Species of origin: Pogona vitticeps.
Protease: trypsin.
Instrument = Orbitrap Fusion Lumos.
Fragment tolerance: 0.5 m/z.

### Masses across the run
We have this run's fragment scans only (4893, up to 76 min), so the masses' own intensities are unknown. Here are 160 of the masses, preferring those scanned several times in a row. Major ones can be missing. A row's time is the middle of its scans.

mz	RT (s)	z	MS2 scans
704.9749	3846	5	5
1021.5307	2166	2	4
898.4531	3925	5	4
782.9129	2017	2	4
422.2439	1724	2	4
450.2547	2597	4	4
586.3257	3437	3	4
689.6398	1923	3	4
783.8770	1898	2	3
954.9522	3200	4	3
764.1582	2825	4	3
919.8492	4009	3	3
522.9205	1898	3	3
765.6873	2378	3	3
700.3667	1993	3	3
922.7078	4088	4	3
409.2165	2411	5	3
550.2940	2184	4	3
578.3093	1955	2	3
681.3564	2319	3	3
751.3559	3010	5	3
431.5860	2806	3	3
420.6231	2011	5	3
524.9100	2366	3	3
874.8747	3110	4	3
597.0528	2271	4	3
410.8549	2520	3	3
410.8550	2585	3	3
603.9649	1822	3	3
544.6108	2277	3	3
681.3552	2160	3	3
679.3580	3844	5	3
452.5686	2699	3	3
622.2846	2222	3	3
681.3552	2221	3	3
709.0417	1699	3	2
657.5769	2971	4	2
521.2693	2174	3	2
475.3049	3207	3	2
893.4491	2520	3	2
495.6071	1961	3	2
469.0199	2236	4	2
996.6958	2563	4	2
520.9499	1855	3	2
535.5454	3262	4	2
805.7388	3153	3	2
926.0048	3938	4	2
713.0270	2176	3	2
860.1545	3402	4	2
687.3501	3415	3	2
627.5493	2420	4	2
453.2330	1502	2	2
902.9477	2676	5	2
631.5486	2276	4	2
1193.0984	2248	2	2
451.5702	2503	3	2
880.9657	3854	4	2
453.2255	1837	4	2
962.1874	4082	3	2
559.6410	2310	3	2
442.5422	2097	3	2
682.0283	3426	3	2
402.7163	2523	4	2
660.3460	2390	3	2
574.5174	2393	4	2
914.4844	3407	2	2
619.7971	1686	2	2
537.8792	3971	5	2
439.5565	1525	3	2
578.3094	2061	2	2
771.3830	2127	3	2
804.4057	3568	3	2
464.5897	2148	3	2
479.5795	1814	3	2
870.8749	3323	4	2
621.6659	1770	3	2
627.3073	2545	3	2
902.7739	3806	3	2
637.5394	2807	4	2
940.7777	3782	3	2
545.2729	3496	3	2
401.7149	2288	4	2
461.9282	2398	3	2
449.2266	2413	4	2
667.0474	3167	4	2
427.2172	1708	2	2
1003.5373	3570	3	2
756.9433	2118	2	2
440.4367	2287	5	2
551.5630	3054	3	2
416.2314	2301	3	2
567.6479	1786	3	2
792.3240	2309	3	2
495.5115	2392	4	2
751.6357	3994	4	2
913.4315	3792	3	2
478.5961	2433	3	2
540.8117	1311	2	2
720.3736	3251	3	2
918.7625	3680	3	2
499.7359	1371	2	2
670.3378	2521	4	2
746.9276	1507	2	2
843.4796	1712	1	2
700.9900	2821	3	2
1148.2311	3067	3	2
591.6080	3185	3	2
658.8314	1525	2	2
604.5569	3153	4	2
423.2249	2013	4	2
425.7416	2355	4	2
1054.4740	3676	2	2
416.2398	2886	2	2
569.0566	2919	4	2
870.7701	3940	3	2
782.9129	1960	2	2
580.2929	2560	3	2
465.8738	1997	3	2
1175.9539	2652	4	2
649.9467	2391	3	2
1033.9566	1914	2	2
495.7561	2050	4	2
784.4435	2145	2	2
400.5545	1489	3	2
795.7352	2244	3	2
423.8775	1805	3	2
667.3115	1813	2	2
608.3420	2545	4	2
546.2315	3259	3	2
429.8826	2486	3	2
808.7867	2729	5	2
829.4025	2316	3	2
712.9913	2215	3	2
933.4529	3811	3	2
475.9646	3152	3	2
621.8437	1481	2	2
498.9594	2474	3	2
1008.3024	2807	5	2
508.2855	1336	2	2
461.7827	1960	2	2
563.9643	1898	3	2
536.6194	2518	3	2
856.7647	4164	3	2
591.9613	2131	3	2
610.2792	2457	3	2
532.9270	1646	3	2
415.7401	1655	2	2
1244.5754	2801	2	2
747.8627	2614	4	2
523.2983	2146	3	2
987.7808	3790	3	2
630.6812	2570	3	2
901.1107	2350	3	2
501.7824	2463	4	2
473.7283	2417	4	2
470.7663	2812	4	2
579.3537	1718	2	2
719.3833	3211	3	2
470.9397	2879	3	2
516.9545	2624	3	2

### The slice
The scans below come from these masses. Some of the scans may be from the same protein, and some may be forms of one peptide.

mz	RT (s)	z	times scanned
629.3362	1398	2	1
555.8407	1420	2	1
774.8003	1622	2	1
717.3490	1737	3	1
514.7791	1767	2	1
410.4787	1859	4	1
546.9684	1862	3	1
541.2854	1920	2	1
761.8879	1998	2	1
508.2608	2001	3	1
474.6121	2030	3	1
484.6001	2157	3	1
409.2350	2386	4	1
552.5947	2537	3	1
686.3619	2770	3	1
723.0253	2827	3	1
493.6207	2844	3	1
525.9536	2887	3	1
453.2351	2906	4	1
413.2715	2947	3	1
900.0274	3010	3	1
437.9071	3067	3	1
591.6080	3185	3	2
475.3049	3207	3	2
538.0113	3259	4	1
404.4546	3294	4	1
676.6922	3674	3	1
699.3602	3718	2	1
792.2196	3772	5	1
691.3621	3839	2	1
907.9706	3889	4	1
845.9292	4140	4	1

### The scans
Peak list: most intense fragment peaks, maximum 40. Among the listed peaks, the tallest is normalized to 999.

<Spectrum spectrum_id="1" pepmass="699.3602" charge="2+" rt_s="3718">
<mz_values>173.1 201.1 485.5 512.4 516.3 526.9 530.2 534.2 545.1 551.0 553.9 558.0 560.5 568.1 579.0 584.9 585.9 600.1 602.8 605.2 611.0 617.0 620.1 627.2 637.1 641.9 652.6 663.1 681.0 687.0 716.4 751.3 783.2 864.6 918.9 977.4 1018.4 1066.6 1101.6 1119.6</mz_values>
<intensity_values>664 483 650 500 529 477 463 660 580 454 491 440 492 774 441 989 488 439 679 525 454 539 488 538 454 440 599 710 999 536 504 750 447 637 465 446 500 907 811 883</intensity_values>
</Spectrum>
Call: SLM[Oxidation]WINKETFL [tentative]; else SLMW[Oxidation]INKETFL [tentative]
The peaks do not settle the modification site.
Fragment ions (best match): y(5) 637.1, y(6) 751.3, y(7) 864.6, b(2) 201.1, b(4) 534.2, b(8) 1018.4, b(9) 1119.6, b(4)-18 516.3, a(2) 173.1

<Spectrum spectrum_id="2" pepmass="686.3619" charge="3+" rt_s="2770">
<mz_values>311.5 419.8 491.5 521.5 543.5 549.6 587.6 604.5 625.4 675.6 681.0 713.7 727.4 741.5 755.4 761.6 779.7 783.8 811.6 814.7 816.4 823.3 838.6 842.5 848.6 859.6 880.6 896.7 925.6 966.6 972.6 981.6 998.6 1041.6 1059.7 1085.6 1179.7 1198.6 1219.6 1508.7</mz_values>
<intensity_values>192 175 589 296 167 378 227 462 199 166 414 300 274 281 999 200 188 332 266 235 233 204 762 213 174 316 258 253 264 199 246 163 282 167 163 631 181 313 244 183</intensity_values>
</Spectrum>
Call: ALINHPNVISC[Carbamidomethyl]PHLGASTR [firm]
Fragment ions: y(5) 491.5, y(6) 604.5, y(7) 741.5, y(8) 838.6, y(8)^2 419.8, y(9) 998.6, y(10) 1085.6, y(10)^2 543.5, y(11) 1198.6, y(14) 1508.7, y(14)^2 755.4, y(15)^2 823.3, y(16)^2 880.6, y(17)^3 625.4, b(8) 859.6, b(9) 972.6, b(10) 1059.7, b(11) 1219.6, b(13)^2 727.4, b(14)^2 783.8, y(9)-17 981.6, y(15)-18^2 814.7, b(8)-17 842.5, b(10)-18 1041.6, b(10)-18^2 or a(5) 521.5, y(15)^3 or b(5) 549.6, y(16)^3 or y(6)-17 587.6

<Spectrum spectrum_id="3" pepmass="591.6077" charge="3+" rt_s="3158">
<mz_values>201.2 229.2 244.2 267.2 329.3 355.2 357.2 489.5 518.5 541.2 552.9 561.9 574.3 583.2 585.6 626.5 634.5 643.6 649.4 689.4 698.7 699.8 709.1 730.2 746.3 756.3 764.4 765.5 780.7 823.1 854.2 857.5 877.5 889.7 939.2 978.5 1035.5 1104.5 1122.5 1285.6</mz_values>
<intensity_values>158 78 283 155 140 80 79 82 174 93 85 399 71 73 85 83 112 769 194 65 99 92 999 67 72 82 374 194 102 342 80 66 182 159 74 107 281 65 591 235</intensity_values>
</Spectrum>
Call: GADIMYSGTIDC[Carbamidomethyl]WRK [firm]
Fragment ions: y(3) 489.5, y(4) 649.4, y(5) 764.4, y(6) 877.5, y(7) 978.5, y(8) 1035.5, y(8)^2 518.5, y(9) 1122.5, y(9)^2 561.9, y(10) 1285.6, y(10)^2 643.6, y(11)^2 709.1, y(13)^2 823.1, b(3) 244.2, b(4) 357.2, y(5)-18 746.3, y(9)-18 1104.5, y(9)-18^2 552.9, y(12)-18^2 756.3, a(4) 329.3, y(10)-18^2 or b(12)-17^2 634.5, parent-18^3 585.6

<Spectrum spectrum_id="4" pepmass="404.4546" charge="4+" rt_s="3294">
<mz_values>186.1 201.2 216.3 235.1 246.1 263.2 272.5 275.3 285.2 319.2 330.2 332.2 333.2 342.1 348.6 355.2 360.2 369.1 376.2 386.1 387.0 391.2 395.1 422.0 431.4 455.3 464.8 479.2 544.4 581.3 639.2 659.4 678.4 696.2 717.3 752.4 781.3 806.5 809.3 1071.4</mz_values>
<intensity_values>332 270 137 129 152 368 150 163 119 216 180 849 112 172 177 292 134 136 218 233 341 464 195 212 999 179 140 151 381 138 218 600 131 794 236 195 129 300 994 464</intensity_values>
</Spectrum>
Call: GC[Carbamidomethyl]HPEDIFDLVGKK [firm]
Fragment ions: y(2) 275.3, y(3) 332.2, y(4) 431.4, y(4)^2 216.3, y(5) 544.4, y(6) 659.4, y(6)^2 330.2, y(7) 806.5, b(3) 355.2, b(5) 581.3, b(6) 696.2, b(6)^2 348.6, b(7) 809.3, b(9) 1071.4

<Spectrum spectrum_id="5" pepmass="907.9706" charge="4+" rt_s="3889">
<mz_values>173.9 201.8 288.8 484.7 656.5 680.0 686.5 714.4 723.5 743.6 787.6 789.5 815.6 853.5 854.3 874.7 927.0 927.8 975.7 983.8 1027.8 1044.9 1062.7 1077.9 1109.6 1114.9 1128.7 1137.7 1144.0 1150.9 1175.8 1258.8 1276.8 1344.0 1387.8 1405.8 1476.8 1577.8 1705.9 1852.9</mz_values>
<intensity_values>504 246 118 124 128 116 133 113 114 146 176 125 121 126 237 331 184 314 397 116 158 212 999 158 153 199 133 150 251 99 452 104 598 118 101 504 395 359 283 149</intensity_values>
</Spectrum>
Call: SISPITSSAVGKEAFTSLFGATAETLSTSTTTHVTK [firm]
Fragment ions: y(6) 686.5, y(7) 787.6, y(8) 874.7, y(9) 975.7, y(10) 1062.7, y(11) 1175.8, y(12) 1276.8, y(13) 1405.8, y(14) 1476.8, y(15) 1577.8, y(17) 1705.9, y(17)^2 853.5, y(18) 1852.9, y(18)^2 927.0, y(19)^2 983.8, y(21)^2 1077.9, y(26)^2 1344.0, y(31)^3 1044.9, y(33)^3 1114.9, y(34)^3 1144.0, b(12) 1128.7, y(12)-18 1258.8, y(13)-18 1387.8

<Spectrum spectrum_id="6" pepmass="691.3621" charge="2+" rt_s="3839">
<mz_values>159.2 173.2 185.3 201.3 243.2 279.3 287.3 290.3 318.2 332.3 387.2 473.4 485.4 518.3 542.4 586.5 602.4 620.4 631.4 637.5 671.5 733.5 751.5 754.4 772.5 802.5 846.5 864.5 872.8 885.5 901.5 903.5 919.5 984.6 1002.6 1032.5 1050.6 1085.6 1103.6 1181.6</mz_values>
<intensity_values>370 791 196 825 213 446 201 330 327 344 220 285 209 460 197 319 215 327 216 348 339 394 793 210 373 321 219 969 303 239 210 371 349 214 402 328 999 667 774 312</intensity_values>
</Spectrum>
Call: SLMWINKETFL [firm]
Fragment ions: y(2) 279.3, y(5) 637.5, y(6) 751.5, y(7) 864.5, y(8) 1050.6, y(9) 1181.6, b(2) 201.3, b(3) 332.3, b(4) 518.3, b(5) 631.4, b(8) 1002.6, b(9) 1103.6, y(7)-18 846.5, b(8)-18 984.6, b(9)-18 1085.6, a(2) 173.2, imm W 159.2

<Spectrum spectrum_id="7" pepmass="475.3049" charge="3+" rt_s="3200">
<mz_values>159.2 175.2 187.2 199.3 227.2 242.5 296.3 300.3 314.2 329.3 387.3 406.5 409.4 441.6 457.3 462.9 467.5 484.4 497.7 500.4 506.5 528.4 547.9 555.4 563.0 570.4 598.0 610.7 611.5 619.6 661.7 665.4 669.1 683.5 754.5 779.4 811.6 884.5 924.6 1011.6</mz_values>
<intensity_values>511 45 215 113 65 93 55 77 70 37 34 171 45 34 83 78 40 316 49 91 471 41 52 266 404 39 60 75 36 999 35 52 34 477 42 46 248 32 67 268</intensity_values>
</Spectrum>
Call: SVLISLKQAPLVR [firm]
Fragment ions: y(1) 175.2, y(3) 387.3, y(4) 484.4, y(5) 555.4, y(6) 683.5, y(7) 811.6, y(7)^2 406.5, y(8) 924.6, y(8)^2 462.9, y(9) 1011.6, y(9)^2 506.5, y(10)^2 563.0, y(11)^2 619.6, y(12)^2 669.1, b(2) 187.2, b(3) 300.3, b(5) 500.4, a(2) 159.2

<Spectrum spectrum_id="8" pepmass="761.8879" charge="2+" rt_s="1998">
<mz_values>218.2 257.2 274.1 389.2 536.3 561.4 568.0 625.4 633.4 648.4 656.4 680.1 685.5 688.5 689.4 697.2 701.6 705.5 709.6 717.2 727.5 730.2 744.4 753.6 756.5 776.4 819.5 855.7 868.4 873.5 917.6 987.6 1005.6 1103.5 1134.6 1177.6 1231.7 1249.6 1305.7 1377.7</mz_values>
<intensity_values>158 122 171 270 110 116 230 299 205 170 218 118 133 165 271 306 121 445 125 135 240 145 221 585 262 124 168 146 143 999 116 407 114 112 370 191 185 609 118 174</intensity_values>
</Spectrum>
Call: LC[Carbamidomethyl]DFNPKSSKQAK [firm]
Fragment ions: y(2) 218.2, y(5) 561.4, y(6) 648.4, y(7) 776.4, y(8) 873.5, y(9) 987.6, y(10) 1134.6, y(10)^2 568.0, y(11) 1249.6, y(11)^2 625.4, y(12)^2 705.5, b(2) 274.1, b(3) 389.2, b(4) 536.3, b(10) 1177.6, b(11) 1305.7, y(11)-18 1231.7, b(6)-17 730.2

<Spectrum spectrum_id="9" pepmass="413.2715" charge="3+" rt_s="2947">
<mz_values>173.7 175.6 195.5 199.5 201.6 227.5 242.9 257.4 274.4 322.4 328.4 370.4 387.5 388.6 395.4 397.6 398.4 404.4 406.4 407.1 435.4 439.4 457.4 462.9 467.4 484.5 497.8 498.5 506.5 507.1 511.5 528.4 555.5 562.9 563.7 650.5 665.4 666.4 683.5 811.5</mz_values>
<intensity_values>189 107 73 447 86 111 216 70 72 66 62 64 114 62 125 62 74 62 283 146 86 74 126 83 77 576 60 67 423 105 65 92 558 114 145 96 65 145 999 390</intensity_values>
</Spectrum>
Against scan 7, this peptide measures about 186.10 Da lighter. The peaks in common include scan 7's y(3), y(4), y(7), y(7)^2, y(8)^2, y(9)^2 and y(10)^2.
Call: LISLKQAPLVR [firm]
Fragment ions: y(2) 274.4, y(3) 387.5, y(4) 484.5, y(4)^2 242.9, y(7) 811.5, y(7)^2 406.4, y(8)^2 462.9, y(9)^2 506.5, y(10)^2 562.9, b(2) 227.5, y(3)-17 370.4, y(4)-17 467.4, y(5) or b(5) 555.5, y(6)-17 or b(6)-17 666.4, y(6) or b(6) 683.5

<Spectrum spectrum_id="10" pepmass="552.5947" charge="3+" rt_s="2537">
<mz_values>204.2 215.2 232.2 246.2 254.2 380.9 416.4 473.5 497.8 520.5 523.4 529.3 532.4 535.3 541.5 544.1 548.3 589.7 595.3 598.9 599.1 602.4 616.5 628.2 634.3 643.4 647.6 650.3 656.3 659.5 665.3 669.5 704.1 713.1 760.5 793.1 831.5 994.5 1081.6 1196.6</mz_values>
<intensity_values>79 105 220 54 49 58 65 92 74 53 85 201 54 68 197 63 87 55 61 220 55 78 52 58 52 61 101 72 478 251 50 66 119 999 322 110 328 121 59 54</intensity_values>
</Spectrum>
Call: AC[Carbamidomethyl]LDDSYATGEGLKR [firm]
Fragment ions: y(4) 473.5, y(5) 602.4, y(6) 659.5, y(7) 760.5, y(7)^2 380.9, y(7)^3 254.2, y(8) 831.5, y(9) 994.5, y(9)^2 497.8, y(10) 1081.6, y(10)^2 541.5, y(11) 1196.6, y(11)^2 598.9, y(12)^2 656.3, y(13)^2 713.1, y(14)^2 793.1, y(14)^3 529.3, b(2) 232.2, y(10)-18^2 532.4, y(12)-18^2 647.6, y(13)-18^2 704.1, a(2) 204.2, a(6) 634.3

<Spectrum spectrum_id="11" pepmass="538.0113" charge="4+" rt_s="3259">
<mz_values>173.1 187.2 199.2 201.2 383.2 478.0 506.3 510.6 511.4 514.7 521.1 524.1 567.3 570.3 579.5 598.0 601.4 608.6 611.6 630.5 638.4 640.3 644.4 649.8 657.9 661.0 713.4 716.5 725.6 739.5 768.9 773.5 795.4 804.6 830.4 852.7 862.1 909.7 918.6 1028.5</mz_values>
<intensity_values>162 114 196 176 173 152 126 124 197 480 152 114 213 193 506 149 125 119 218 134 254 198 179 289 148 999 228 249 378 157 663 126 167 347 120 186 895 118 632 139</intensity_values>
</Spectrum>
Call: VTLLDASEYEC[Carbamidomethyl]EVEKHAR [firm]
Fragment ions: y(3) 383.2, y(4) 511.4, y(5) 640.3, y(6) 739.5, y(8) 1028.5, y(8)^2 514.7, y(9)^2 579.5, y(10)^2 661.0, y(11)^2 725.6, y(12)^2 768.9, y(13)^2 804.6, y(14)^2 862.1, y(15)^2 918.6, b(2) 201.2, y(9)-18^2 570.3, y(11)-18^2 716.5, y(13)-18^2 795.4, y(15)-18^2 909.7, a(2) 173.1

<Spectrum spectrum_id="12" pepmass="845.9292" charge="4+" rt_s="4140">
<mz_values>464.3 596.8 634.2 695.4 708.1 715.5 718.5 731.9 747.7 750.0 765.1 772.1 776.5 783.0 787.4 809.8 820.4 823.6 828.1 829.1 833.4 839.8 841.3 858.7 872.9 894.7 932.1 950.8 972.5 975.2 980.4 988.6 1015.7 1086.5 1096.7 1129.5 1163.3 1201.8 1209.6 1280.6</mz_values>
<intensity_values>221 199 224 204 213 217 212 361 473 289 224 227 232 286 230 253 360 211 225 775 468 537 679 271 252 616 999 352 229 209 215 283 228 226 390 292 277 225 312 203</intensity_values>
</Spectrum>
Call: KVPSRVTNGELLAQYMIEAANDFGPQSPYGK [good]
Fragment ions: y(4) 464.3, y(7) 776.5, y(8) 833.4, y(9) 980.4, y(11) 1209.6, y(12) 1280.6, b(14)^2 747.7, b(15)^2 829.1, b(16)^2 894.7, b(17)^2 950.8, b(18)^2 1015.7, b(20)^2 1086.5

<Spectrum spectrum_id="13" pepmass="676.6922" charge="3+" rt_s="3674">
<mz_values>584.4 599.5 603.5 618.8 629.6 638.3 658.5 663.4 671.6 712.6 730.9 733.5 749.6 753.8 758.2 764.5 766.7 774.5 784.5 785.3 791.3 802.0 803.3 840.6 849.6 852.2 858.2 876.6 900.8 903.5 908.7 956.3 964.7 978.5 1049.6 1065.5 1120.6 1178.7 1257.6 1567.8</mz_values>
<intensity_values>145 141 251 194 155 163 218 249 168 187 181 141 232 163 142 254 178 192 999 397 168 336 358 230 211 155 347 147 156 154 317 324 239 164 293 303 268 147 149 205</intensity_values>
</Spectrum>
Call: VLTFPEYITSLSESGTKR [firm]
Fragment ions: y(7) 764.5, y(9) 964.7, y(10) 1065.5, y(11) 1178.7, y(12)^2 671.6, y(15)^2 858.2, y(16)^2 908.7, y(14)^2 or b(14)^2 784.5, y(14) or b(14) 1567.8

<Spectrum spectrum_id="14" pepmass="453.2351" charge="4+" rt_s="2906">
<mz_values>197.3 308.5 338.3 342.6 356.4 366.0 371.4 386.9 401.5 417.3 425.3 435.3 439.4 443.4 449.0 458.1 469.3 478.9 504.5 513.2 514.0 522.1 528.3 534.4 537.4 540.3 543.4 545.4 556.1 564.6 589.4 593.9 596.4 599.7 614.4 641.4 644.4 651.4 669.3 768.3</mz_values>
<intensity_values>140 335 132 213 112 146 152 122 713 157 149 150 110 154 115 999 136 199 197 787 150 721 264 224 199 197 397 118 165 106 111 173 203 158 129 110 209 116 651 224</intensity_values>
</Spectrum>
Call: SLHSDEVQIADQVRGR [firm]
Fragment ions: y(5)^2 308.5, y(7)^2 401.5, y(8)^2 458.1, y(9)^2 522.1, b(3) 338.3, b(4) 425.3, b(5) 540.3, b(6) 669.3, b(7) 768.3, y(4)-18 469.3, b(6)-18 651.4

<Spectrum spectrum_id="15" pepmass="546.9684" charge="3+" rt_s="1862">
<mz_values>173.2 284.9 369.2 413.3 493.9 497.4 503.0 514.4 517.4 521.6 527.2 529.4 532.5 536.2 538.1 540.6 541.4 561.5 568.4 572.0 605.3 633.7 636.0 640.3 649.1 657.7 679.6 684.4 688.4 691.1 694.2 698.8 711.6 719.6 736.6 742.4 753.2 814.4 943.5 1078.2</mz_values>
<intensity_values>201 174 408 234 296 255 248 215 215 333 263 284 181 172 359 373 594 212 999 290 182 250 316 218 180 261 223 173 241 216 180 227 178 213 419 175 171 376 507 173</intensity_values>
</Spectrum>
Call: AGLREGTEEKAKPPR [firm]
Fragment ions: y(3) 369.2, y(4) 497.4, y(5) 568.4, y(5)^2 284.9, y(7)^2 413.3, b(8) 814.4, b(9) 943.5, b(10)^2 536.2, b(11)^2 572.0, b(12)^2 636.0, b(13)^2 684.4, b(5) or b(10)-18^2 527.2

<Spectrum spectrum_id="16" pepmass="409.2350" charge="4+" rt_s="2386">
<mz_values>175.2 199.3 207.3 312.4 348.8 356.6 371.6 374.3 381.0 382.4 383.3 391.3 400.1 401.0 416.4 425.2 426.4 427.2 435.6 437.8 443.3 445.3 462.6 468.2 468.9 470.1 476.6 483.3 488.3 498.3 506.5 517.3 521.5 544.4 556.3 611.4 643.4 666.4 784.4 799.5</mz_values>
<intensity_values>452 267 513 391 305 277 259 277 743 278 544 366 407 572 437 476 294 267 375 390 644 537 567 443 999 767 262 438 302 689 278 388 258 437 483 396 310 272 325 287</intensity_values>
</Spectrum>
Call: LLHETKKDILMHR [firm]
Fragment ions: y(1) 175.2, y(3) 443.3, y(4) 556.3, y(6) 784.4, b(8)^2 483.3, a(2) 199.3

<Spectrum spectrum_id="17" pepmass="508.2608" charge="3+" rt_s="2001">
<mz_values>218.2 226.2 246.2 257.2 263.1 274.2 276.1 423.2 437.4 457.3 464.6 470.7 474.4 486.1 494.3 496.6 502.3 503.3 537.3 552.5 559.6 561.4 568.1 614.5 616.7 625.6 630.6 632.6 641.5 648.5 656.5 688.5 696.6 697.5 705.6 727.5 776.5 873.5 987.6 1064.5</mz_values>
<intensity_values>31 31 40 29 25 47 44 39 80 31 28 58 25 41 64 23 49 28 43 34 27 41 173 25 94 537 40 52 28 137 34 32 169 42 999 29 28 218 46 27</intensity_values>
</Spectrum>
The same neutral mass as scan 8, in a different charge state and at about the same time. Recurring here: that scan's y(5), y(6), y(7), y(8), y(9), y(10)^2, y(11)^2 and y(12)^2.
Call: LC[Carbamidomethyl]DFNPKSSKQAK [firm]
Fragment ions: y(2) 218.2, y(4) 474.4, y(5) 561.4, y(6) 648.5, y(7) 776.5, y(8) 873.5, y(8)^2 437.4, y(9) 987.6, y(9)^2 494.3, y(10)^2 568.1, y(11)^2 625.6, y(12)^2 705.6, b(2) 274.2, y(4)-17 457.3, y(11)-18^2 616.7, y(12)-18^2 696.6, a(2) 246.2

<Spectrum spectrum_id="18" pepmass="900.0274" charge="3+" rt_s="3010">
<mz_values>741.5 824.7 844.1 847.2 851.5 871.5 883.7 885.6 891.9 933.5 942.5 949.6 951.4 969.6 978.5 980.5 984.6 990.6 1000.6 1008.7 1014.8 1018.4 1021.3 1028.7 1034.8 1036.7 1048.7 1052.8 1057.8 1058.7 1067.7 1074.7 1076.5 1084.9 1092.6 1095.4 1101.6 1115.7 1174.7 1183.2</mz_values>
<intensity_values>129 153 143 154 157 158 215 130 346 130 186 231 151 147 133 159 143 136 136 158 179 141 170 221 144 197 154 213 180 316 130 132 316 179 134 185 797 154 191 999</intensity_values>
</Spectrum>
Call: FWYSGC[Carbamidomethyl]DGNQNRFDTEEEC[Carbamidomethyl]QR [good]
Fragment ions: y(7) 951.4, y(14)^2 891.9, y(15)^2 949.6, y(17)^2 1057.8, y(18)^2 1101.6, y(19)^2 1183.2

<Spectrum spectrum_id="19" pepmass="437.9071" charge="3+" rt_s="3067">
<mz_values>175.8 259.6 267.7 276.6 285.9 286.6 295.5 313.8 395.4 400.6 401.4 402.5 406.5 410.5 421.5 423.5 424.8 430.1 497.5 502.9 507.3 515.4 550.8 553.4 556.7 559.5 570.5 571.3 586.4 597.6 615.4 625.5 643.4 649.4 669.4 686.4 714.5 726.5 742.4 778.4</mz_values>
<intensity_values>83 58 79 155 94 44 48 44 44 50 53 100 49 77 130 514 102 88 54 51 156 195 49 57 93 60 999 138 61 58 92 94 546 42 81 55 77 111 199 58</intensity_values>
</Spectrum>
Call: KLASDAGVFFTR [firm]
Fragment ions: y(3) 423.5, y(4) 570.5, y(4)^2 285.9, y(5) 669.4, y(6) 726.5, b(5) 515.4, b(6) 586.4, b(7) 643.4, b(8) 742.4, y(4)-17 553.4, b(7)-18 625.5, y(4) iso1 571.3

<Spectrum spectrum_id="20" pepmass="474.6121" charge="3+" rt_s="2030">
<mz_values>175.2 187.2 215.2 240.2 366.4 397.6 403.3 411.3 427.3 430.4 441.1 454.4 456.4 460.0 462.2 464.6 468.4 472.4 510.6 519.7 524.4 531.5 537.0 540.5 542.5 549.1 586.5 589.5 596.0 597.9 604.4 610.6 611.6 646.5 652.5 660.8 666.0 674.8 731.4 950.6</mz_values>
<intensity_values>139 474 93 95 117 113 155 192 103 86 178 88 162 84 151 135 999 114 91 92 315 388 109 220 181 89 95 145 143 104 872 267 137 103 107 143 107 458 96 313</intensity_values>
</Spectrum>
Call: TLKEPNSKLVHR [firm]
Fragment ions: y(1) 175.2, y(3) 411.3, y(4) 524.4, y(5) 652.5, y(7)^2 427.3, y(8) 950.6, y(9)^2 540.5, y(10)^2 604.4, y(10)^3 403.3, y(11)^2 660.8, b(2) 215.2, b(4) 472.4, y(9)-18^2 531.5, b(4)-18 454.4, a(2) 187.2, y(11)^3 or b(8)-18^2 441.1

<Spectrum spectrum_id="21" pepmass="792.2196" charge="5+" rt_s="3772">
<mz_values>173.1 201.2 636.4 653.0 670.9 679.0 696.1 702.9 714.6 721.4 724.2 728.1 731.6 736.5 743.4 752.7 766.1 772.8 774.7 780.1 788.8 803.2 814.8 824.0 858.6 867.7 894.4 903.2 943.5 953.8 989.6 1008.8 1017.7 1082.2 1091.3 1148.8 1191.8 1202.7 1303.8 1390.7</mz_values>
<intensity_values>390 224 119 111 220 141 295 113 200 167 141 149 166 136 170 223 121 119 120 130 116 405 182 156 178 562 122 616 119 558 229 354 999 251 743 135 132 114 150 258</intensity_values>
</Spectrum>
Compared with scan 5, this peptide measures about 328.21 Da heavier. Shifted by that mass, divided by the ion's charge: that scan's y(8) to 1202.7 (y(11) here), y(9) to 1303.8 (y(12) here), y(10) to 1390.7 (y(13) here), y(17)^2 to 1017.7 (y(20)^2 here), y(18)^2 to 1091.3 (y(21)^2 here).
Call: SISPITSSAVGKEAFTSLFGATAETLSTSTTTHVTKTVK [good]
Fragment ions: y(11) 1202.7, y(12) 1303.8, y(13) 1390.7, y(13)^2 696.1, y(14)^2 752.7, y(15)^2 803.2, y(16)^2 867.7, y(17)^2 903.2, y(20)^2 1017.7, y(20)^3 679.0, y(21)^2 1091.3, y(21)^3 728.1, b(2) 201.2, b(10) 943.5, y(20)-18^2 1008.8, y(21)-18^2 1082.2, a(2) 173.1, y(18)^2 or b(19)-18^2 953.8

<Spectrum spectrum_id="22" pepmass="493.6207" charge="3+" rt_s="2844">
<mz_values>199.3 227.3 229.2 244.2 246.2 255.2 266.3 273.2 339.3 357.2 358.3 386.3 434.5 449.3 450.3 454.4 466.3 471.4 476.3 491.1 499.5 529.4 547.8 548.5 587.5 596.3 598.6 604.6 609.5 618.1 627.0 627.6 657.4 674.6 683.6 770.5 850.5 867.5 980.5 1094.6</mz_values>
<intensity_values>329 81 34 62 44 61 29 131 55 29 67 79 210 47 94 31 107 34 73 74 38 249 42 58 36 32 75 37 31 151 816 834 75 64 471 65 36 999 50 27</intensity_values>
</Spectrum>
Call: IIGTNLPLKPC[Carbamidomethyl]PR [firm]
Fragment ions: y(4) 529.4, y(5) 657.4, y(6) 770.5, y(7) 867.5, y(7)^2 434.5, y(8) 980.5, y(8)^2 491.1, y(9) 1094.6, y(9)^2 547.8, y(10)^2 598.6, y(11)^2 627.0, y(12)^2 683.6, b(2) 227.3, b(5) 499.5, b(11)^2 604.6, y(2)-17 255.2, y(7)-17 850.5, y(11)-18^2 618.1, b(3)-18 266.3, a(2) 199.3, a(5) 471.4, y(12)-18^3 or y(12)-17^3 450.3

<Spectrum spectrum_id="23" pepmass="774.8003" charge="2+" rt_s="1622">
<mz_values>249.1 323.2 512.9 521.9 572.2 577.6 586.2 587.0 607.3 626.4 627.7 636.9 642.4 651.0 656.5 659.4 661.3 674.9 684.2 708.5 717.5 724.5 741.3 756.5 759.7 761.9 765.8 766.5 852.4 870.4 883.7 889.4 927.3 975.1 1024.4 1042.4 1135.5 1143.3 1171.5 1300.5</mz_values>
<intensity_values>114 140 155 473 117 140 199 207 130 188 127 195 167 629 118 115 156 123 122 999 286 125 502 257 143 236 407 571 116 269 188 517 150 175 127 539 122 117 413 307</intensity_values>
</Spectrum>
Call: KREPDDEGDEEDD [firm]
Fragment ions: y(2) 249.1, y(10) 1135.5, b(5) 626.4, b(6) 741.3, b(7) 870.4, b(8) 927.3, b(9) 1042.4, b(9)^2 521.9, b(10) 1171.5, b(10)^2 586.2, b(11) 1300.5, b(11)^2 651.0, b(12)^2 708.5, b(7)-18 852.4, b(9)-18 1024.4, parent-18^2 765.8

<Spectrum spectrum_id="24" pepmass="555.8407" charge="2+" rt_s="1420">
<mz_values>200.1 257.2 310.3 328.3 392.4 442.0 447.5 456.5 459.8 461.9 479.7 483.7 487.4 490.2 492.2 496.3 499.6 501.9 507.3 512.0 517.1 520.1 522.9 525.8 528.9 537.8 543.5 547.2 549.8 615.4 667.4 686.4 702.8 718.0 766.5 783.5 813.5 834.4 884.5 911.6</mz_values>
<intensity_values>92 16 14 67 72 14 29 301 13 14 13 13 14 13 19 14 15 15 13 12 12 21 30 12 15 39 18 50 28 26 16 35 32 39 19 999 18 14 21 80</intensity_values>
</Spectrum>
Call: AKKPAGASKPR [firm]
Fragment ions: y(6) 615.4, y(7) 686.4, y(8) 783.5, y(8)^2 392.4, y(9) 911.6, y(9)^2 456.5, b(2) 200.1, b(3) 328.3, y(9)-18^2 447.5

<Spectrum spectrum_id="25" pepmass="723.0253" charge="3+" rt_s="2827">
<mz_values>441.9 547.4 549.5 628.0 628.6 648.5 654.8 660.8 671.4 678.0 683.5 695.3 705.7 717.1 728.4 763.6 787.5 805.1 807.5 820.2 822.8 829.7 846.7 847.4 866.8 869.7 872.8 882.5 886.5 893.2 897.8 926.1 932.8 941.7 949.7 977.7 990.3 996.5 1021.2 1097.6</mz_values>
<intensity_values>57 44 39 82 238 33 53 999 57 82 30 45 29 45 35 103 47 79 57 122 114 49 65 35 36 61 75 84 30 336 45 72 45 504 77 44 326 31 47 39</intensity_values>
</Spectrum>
Call: GMPPPLRGGPGGPGGPGGPGGPMGR [good]
Fragment ions: y(7) 671.4, y(8) 728.4, y(10) 882.5, y(12) 996.5, y(13)^2 547.4, y(21)^2 893.2, y(22)^2 941.7, y(22)^3 628.0, y(23)^2 990.3, y(23)^3 660.8

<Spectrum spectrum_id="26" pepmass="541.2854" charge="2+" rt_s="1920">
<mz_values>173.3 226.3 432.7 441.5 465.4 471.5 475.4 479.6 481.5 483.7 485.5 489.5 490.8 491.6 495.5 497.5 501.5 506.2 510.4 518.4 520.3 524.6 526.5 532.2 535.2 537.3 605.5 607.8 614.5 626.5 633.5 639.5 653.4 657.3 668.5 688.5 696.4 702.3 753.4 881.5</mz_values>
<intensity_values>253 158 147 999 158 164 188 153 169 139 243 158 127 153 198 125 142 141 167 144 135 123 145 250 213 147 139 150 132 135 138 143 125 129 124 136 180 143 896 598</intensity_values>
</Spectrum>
Call: TVKGGFSETR [firm]
Fragment ions: y(5) 639.5, y(6) 696.4, y(7) 753.4, y(8) 881.5, y(8)^2 441.5, y(9)^2 490.8, a(2) 173.3

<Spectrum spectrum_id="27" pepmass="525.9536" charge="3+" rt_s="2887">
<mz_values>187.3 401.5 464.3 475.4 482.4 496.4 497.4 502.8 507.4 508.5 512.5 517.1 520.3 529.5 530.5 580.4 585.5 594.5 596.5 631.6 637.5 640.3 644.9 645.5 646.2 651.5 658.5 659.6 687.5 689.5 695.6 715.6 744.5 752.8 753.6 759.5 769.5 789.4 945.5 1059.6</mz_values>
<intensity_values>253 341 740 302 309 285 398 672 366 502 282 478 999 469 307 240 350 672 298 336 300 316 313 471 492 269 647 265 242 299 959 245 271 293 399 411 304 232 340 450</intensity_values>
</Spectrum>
Call: ADTTKNWTEKILR [firm]
Fragment ions: y(3) 401.5, y(4) 529.5, y(5) 658.5, y(6) 759.5, y(7) 945.5, y(8) 1059.6, y(9)^2 594.5, y(11)^2 695.6, y(12)^2 752.8, b(2) 187.3, b(5) 517.1, y(4)-17 512.5, y(12)-18^3 496.4, y(10)^2 or b(11)^2 644.9, parent-18^3 520.3, y(5) iso1 659.6

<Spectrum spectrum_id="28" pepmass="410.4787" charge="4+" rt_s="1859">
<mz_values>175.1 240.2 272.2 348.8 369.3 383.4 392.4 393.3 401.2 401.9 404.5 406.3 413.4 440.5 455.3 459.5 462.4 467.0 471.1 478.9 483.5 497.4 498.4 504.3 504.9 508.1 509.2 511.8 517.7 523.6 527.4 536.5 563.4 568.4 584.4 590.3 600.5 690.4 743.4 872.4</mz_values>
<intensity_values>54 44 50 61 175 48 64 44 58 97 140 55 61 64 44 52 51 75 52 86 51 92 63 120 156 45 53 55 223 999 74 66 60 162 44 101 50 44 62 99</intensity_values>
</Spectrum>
The same neutral mass as scan 15, in a different charge state and at about the same time. Shared peaks include scan 15's b(10)^2, y(3), y(4), y(5) and y(7)^2.
Call: AGLREGTEEKAKPPR [firm]
Fragment ions: y(1) 175.1, y(2) 272.2, y(3) 369.3, y(4) 497.4, y(5) 568.4, y(6)^2 348.8, y(7)^2 413.4, y(14)^3 523.6, b(5) 527.4, b(6) 584.4, b(10)^2 536.5, y(7)-18^2 404.5, y(14)-18^3 or y(14)-17^3 517.7

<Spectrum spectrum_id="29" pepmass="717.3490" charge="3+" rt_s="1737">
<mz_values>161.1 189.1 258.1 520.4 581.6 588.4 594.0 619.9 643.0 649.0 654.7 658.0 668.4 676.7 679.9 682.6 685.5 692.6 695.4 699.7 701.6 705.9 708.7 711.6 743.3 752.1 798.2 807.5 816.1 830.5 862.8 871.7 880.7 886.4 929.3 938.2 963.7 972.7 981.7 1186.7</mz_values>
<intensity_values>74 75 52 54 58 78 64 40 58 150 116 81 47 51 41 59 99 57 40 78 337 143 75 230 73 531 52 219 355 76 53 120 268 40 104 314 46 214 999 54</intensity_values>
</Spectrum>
Call: STSDEQTSQEQVNKTKSPR [firm]
Fragment ions: y(5) 588.4, y(7) 830.5, y(10) 1186.7, y(10)^2 594.0, y(11)^2 658.0, y(12)^2 701.6, y(13)^2 752.1, y(14)^2 816.1, y(15)^2 880.7, y(16)^2 938.2, y(17)^2 981.7, y(17)^3 654.7, b(2) 189.1, y(12)-18^2 692.6, y(15)-18^2 871.7, y(17)-18^2 972.7, b(3)-18 258.1, a(2) 161.1, y(11)-18^2 or y(17)-18^3 649.0, y(16)-18^2 or y(8) 929.3, parent-18^3 711.6

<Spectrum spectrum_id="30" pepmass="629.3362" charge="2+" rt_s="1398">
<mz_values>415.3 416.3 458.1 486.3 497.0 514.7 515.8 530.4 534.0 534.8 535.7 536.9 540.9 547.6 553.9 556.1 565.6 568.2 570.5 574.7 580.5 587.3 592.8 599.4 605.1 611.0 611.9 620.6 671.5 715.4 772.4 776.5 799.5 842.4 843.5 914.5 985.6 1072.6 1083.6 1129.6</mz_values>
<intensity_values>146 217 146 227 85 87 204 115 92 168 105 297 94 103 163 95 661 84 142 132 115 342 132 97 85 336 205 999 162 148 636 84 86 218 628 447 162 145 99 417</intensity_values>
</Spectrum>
Call: KGSAAAGKGNPGSR [firm]
Fragment ions: y(4) 416.3, y(5) 530.4, y(6) 587.3, y(7) 715.4, y(8) 772.4, y(9) 843.5, y(10) 914.5, y(11) 985.6, y(12) 1072.6, y(12)^2 536.9, y(13) 1129.6, y(13)^2 565.6, b(5) 415.3, b(6) 486.3, b(8) 671.5, b(10) 842.4, b(13) 1083.6, parent-18^2 620.6

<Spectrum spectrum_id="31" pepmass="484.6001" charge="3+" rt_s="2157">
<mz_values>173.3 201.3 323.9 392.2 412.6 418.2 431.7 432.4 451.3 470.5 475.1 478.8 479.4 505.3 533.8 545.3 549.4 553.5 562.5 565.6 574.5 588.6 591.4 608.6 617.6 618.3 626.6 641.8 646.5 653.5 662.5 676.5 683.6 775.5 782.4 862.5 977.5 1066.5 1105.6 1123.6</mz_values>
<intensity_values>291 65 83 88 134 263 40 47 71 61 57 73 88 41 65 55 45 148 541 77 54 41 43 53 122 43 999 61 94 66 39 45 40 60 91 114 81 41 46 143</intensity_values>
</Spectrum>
Relative to scan 26, the neutral mass is about 370.22 Da heavier. Moved by the same mass, divided by the ion's charge: scan 26's y(6) to 1066.5 (y(9) here), y(7) to 1123.6 (y(10) here), y(8)^2 to 626.6 (y(11)^2 here).
Call: TVKGGFSETRIEK [firm]
Fragment ions: y(4) 545.3, y(5) 646.5, y(5)^2 323.9, y(6) 775.5, y(7) 862.5, y(7)^2 431.7, y(8)^2 505.3, y(9) 1066.5, y(9)^2 533.8, y(10) 1123.6, y(10)^2 562.5, y(11)^2 626.6, y(11)^3 418.2, b(2) 201.3, b(12)^2 653.5, y(10)-18 1105.6, y(10)-18^2 553.5, y(11)-18^2 617.6, a(2) 173.3, parent-18^3 478.8

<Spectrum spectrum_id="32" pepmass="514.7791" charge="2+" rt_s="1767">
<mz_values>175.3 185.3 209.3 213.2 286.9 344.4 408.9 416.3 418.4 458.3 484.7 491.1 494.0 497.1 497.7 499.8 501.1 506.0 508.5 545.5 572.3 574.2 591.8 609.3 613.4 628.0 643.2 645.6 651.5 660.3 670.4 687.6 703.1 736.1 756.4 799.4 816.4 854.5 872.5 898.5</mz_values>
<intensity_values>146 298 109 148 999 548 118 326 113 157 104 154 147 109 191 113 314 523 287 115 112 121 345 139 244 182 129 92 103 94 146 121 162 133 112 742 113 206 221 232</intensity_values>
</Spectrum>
Call: LVEDRPGSR [firm]
Fragment ions: y(1) 175.3, y(4) 416.3, y(5) 572.3, y(5)^2 286.9, y(6) 687.6, y(6)^2 344.4, y(7) 816.4, y(7)^2 408.9, y(8)^2 458.3, b(2) 213.2, b(5) 613.4, b(8) 854.5, y(6)-17 670.4, y(7)-17 799.4, a(2) 185.3, parent-18^2 506.0

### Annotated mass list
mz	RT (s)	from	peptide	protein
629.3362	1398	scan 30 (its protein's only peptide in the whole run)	KGSAAAGKGNPGSR	TTC9 (rests on one peptide)
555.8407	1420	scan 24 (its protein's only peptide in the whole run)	AKKPAGASKPR	Histone H1-like (A0A6J0U403) (rests on one peptide)
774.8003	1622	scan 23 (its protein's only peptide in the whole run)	KREPDDEGDEEDD	ANP32B (rests on one peptide)
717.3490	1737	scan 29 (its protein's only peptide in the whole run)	STSDEQTSQEQVNKTKSPR	FMNL1 (rests on one peptide)
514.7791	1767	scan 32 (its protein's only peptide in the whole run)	LVEDRPGSR	SRSF4 (rests on one peptide)
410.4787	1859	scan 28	AGLREGTEEKAKPPR	EPB41L1
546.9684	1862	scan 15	AGLREGTEEKAKPPR	EPB41L1
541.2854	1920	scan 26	TVKGGFSETR	EPB41L1
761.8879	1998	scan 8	LC[Carbamidomethyl]DFNPKSSKQAK	CLTA
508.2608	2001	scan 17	LC[Carbamidomethyl]DFNPKSSKQAK	CLTA
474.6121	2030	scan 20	TLKEPNSKLVHR	EPB41L1
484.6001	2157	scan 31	TVKGGFSETRIEK	EPB41L1
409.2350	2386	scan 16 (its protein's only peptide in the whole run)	LLHETKKDILMHR	CNDP2 (rests on one peptide)
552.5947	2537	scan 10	AC[Carbamidomethyl]LDDSYATGEGLKR	IQSEC1
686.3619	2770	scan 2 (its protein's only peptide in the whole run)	ALINHPNVISC[Carbamidomethyl]PHLGASTR	PHGDH (rests on one peptide)
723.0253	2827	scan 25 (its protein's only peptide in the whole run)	GMPPPLRGGPGGPGGPGGPGGPMGR	EWSR1 (rests on one peptide)
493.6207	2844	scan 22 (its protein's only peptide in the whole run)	IIGTNLPLKPC[Carbamidomethyl]PR	MTFR1L (rests on one peptide)
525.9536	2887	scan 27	ADTTKNWTEKILR	SH3GLB2
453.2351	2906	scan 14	SLHSDEVQIADQVRGR	IQSEC1
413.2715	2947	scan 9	LISLKQAPLVR	CLTA
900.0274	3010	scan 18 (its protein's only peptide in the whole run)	FWYSGC[Carbamidomethyl]DGNQNRFDTEEEC[Carbamidomethyl]QR	COL28A1 (rests on one peptide)
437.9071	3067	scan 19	KLASDAGVFFTR	SH3GLB2
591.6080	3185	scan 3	GADIMYSGTIDC[Carbamidomethyl]WRK	SLC25A5
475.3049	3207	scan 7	SVLISLKQAPLVR	CLTA
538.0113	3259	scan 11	VTLLDASEYEC[Carbamidomethyl]EVEKHAR	EPB41L1
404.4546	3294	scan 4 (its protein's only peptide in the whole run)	GC[Carbamidomethyl]HPEDIFDLVGKK	NANS (rests on one peptide)
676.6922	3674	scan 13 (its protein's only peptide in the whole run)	VLTFPEYITSLSESGTKR	ASTN1 (rests on one peptide)
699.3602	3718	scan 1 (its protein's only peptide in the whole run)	SLM[Oxidation]WINKETFL (site uncertain)	CNRIP1 (rests on one peptide)
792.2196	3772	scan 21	SISPITSSAVGKEAFTSLFGATAETLSTSTTTHVTKTVK	EPB41L1
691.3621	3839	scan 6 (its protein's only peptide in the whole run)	SLMWINKETFL	CNRIP1 (rests on one peptide)
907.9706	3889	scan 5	SISPITSSAVGKEAFTSLFGATAETLSTSTTTHVTK	EPB41L1
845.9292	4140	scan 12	KVPSRVTNGELLAQYMIEAANDFGPQSPYGK	SH3GLB2

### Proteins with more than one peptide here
- Scans 5, 11, 15, 20, 21, 26, 28 and 31: 7 peptides of Band 4.1-like protein 1 isoform X2 (EPB41L1, A0ABM5G5Z9). These scans cover residues 105-122, 510-521, 1595-1609 and 1790-1838 of its 1893 residues.
- Scans 7, 8, 9 and 17: 3 peptides of Clathrin light chain (CLTA, A0A6J0TEV2). These scans cover residues 187-199 and 206-218 of its 218 residues.
- Scans 10 and 14: 2 peptides of IQ motif and SEC7 domain-containing protein 1 isoform X1 (IQSEC1, A0ABM5FK67). These scans cover residues 398-413 and 1046-1060 of its 1284 residues.
- Scans 12, 19 and 27: 3 peptides of Endophilin-B2 (SH3GLB2, A0ABM5F774). These scans cover residues 7-18, 46-58 and 83-113 of its 409 residues.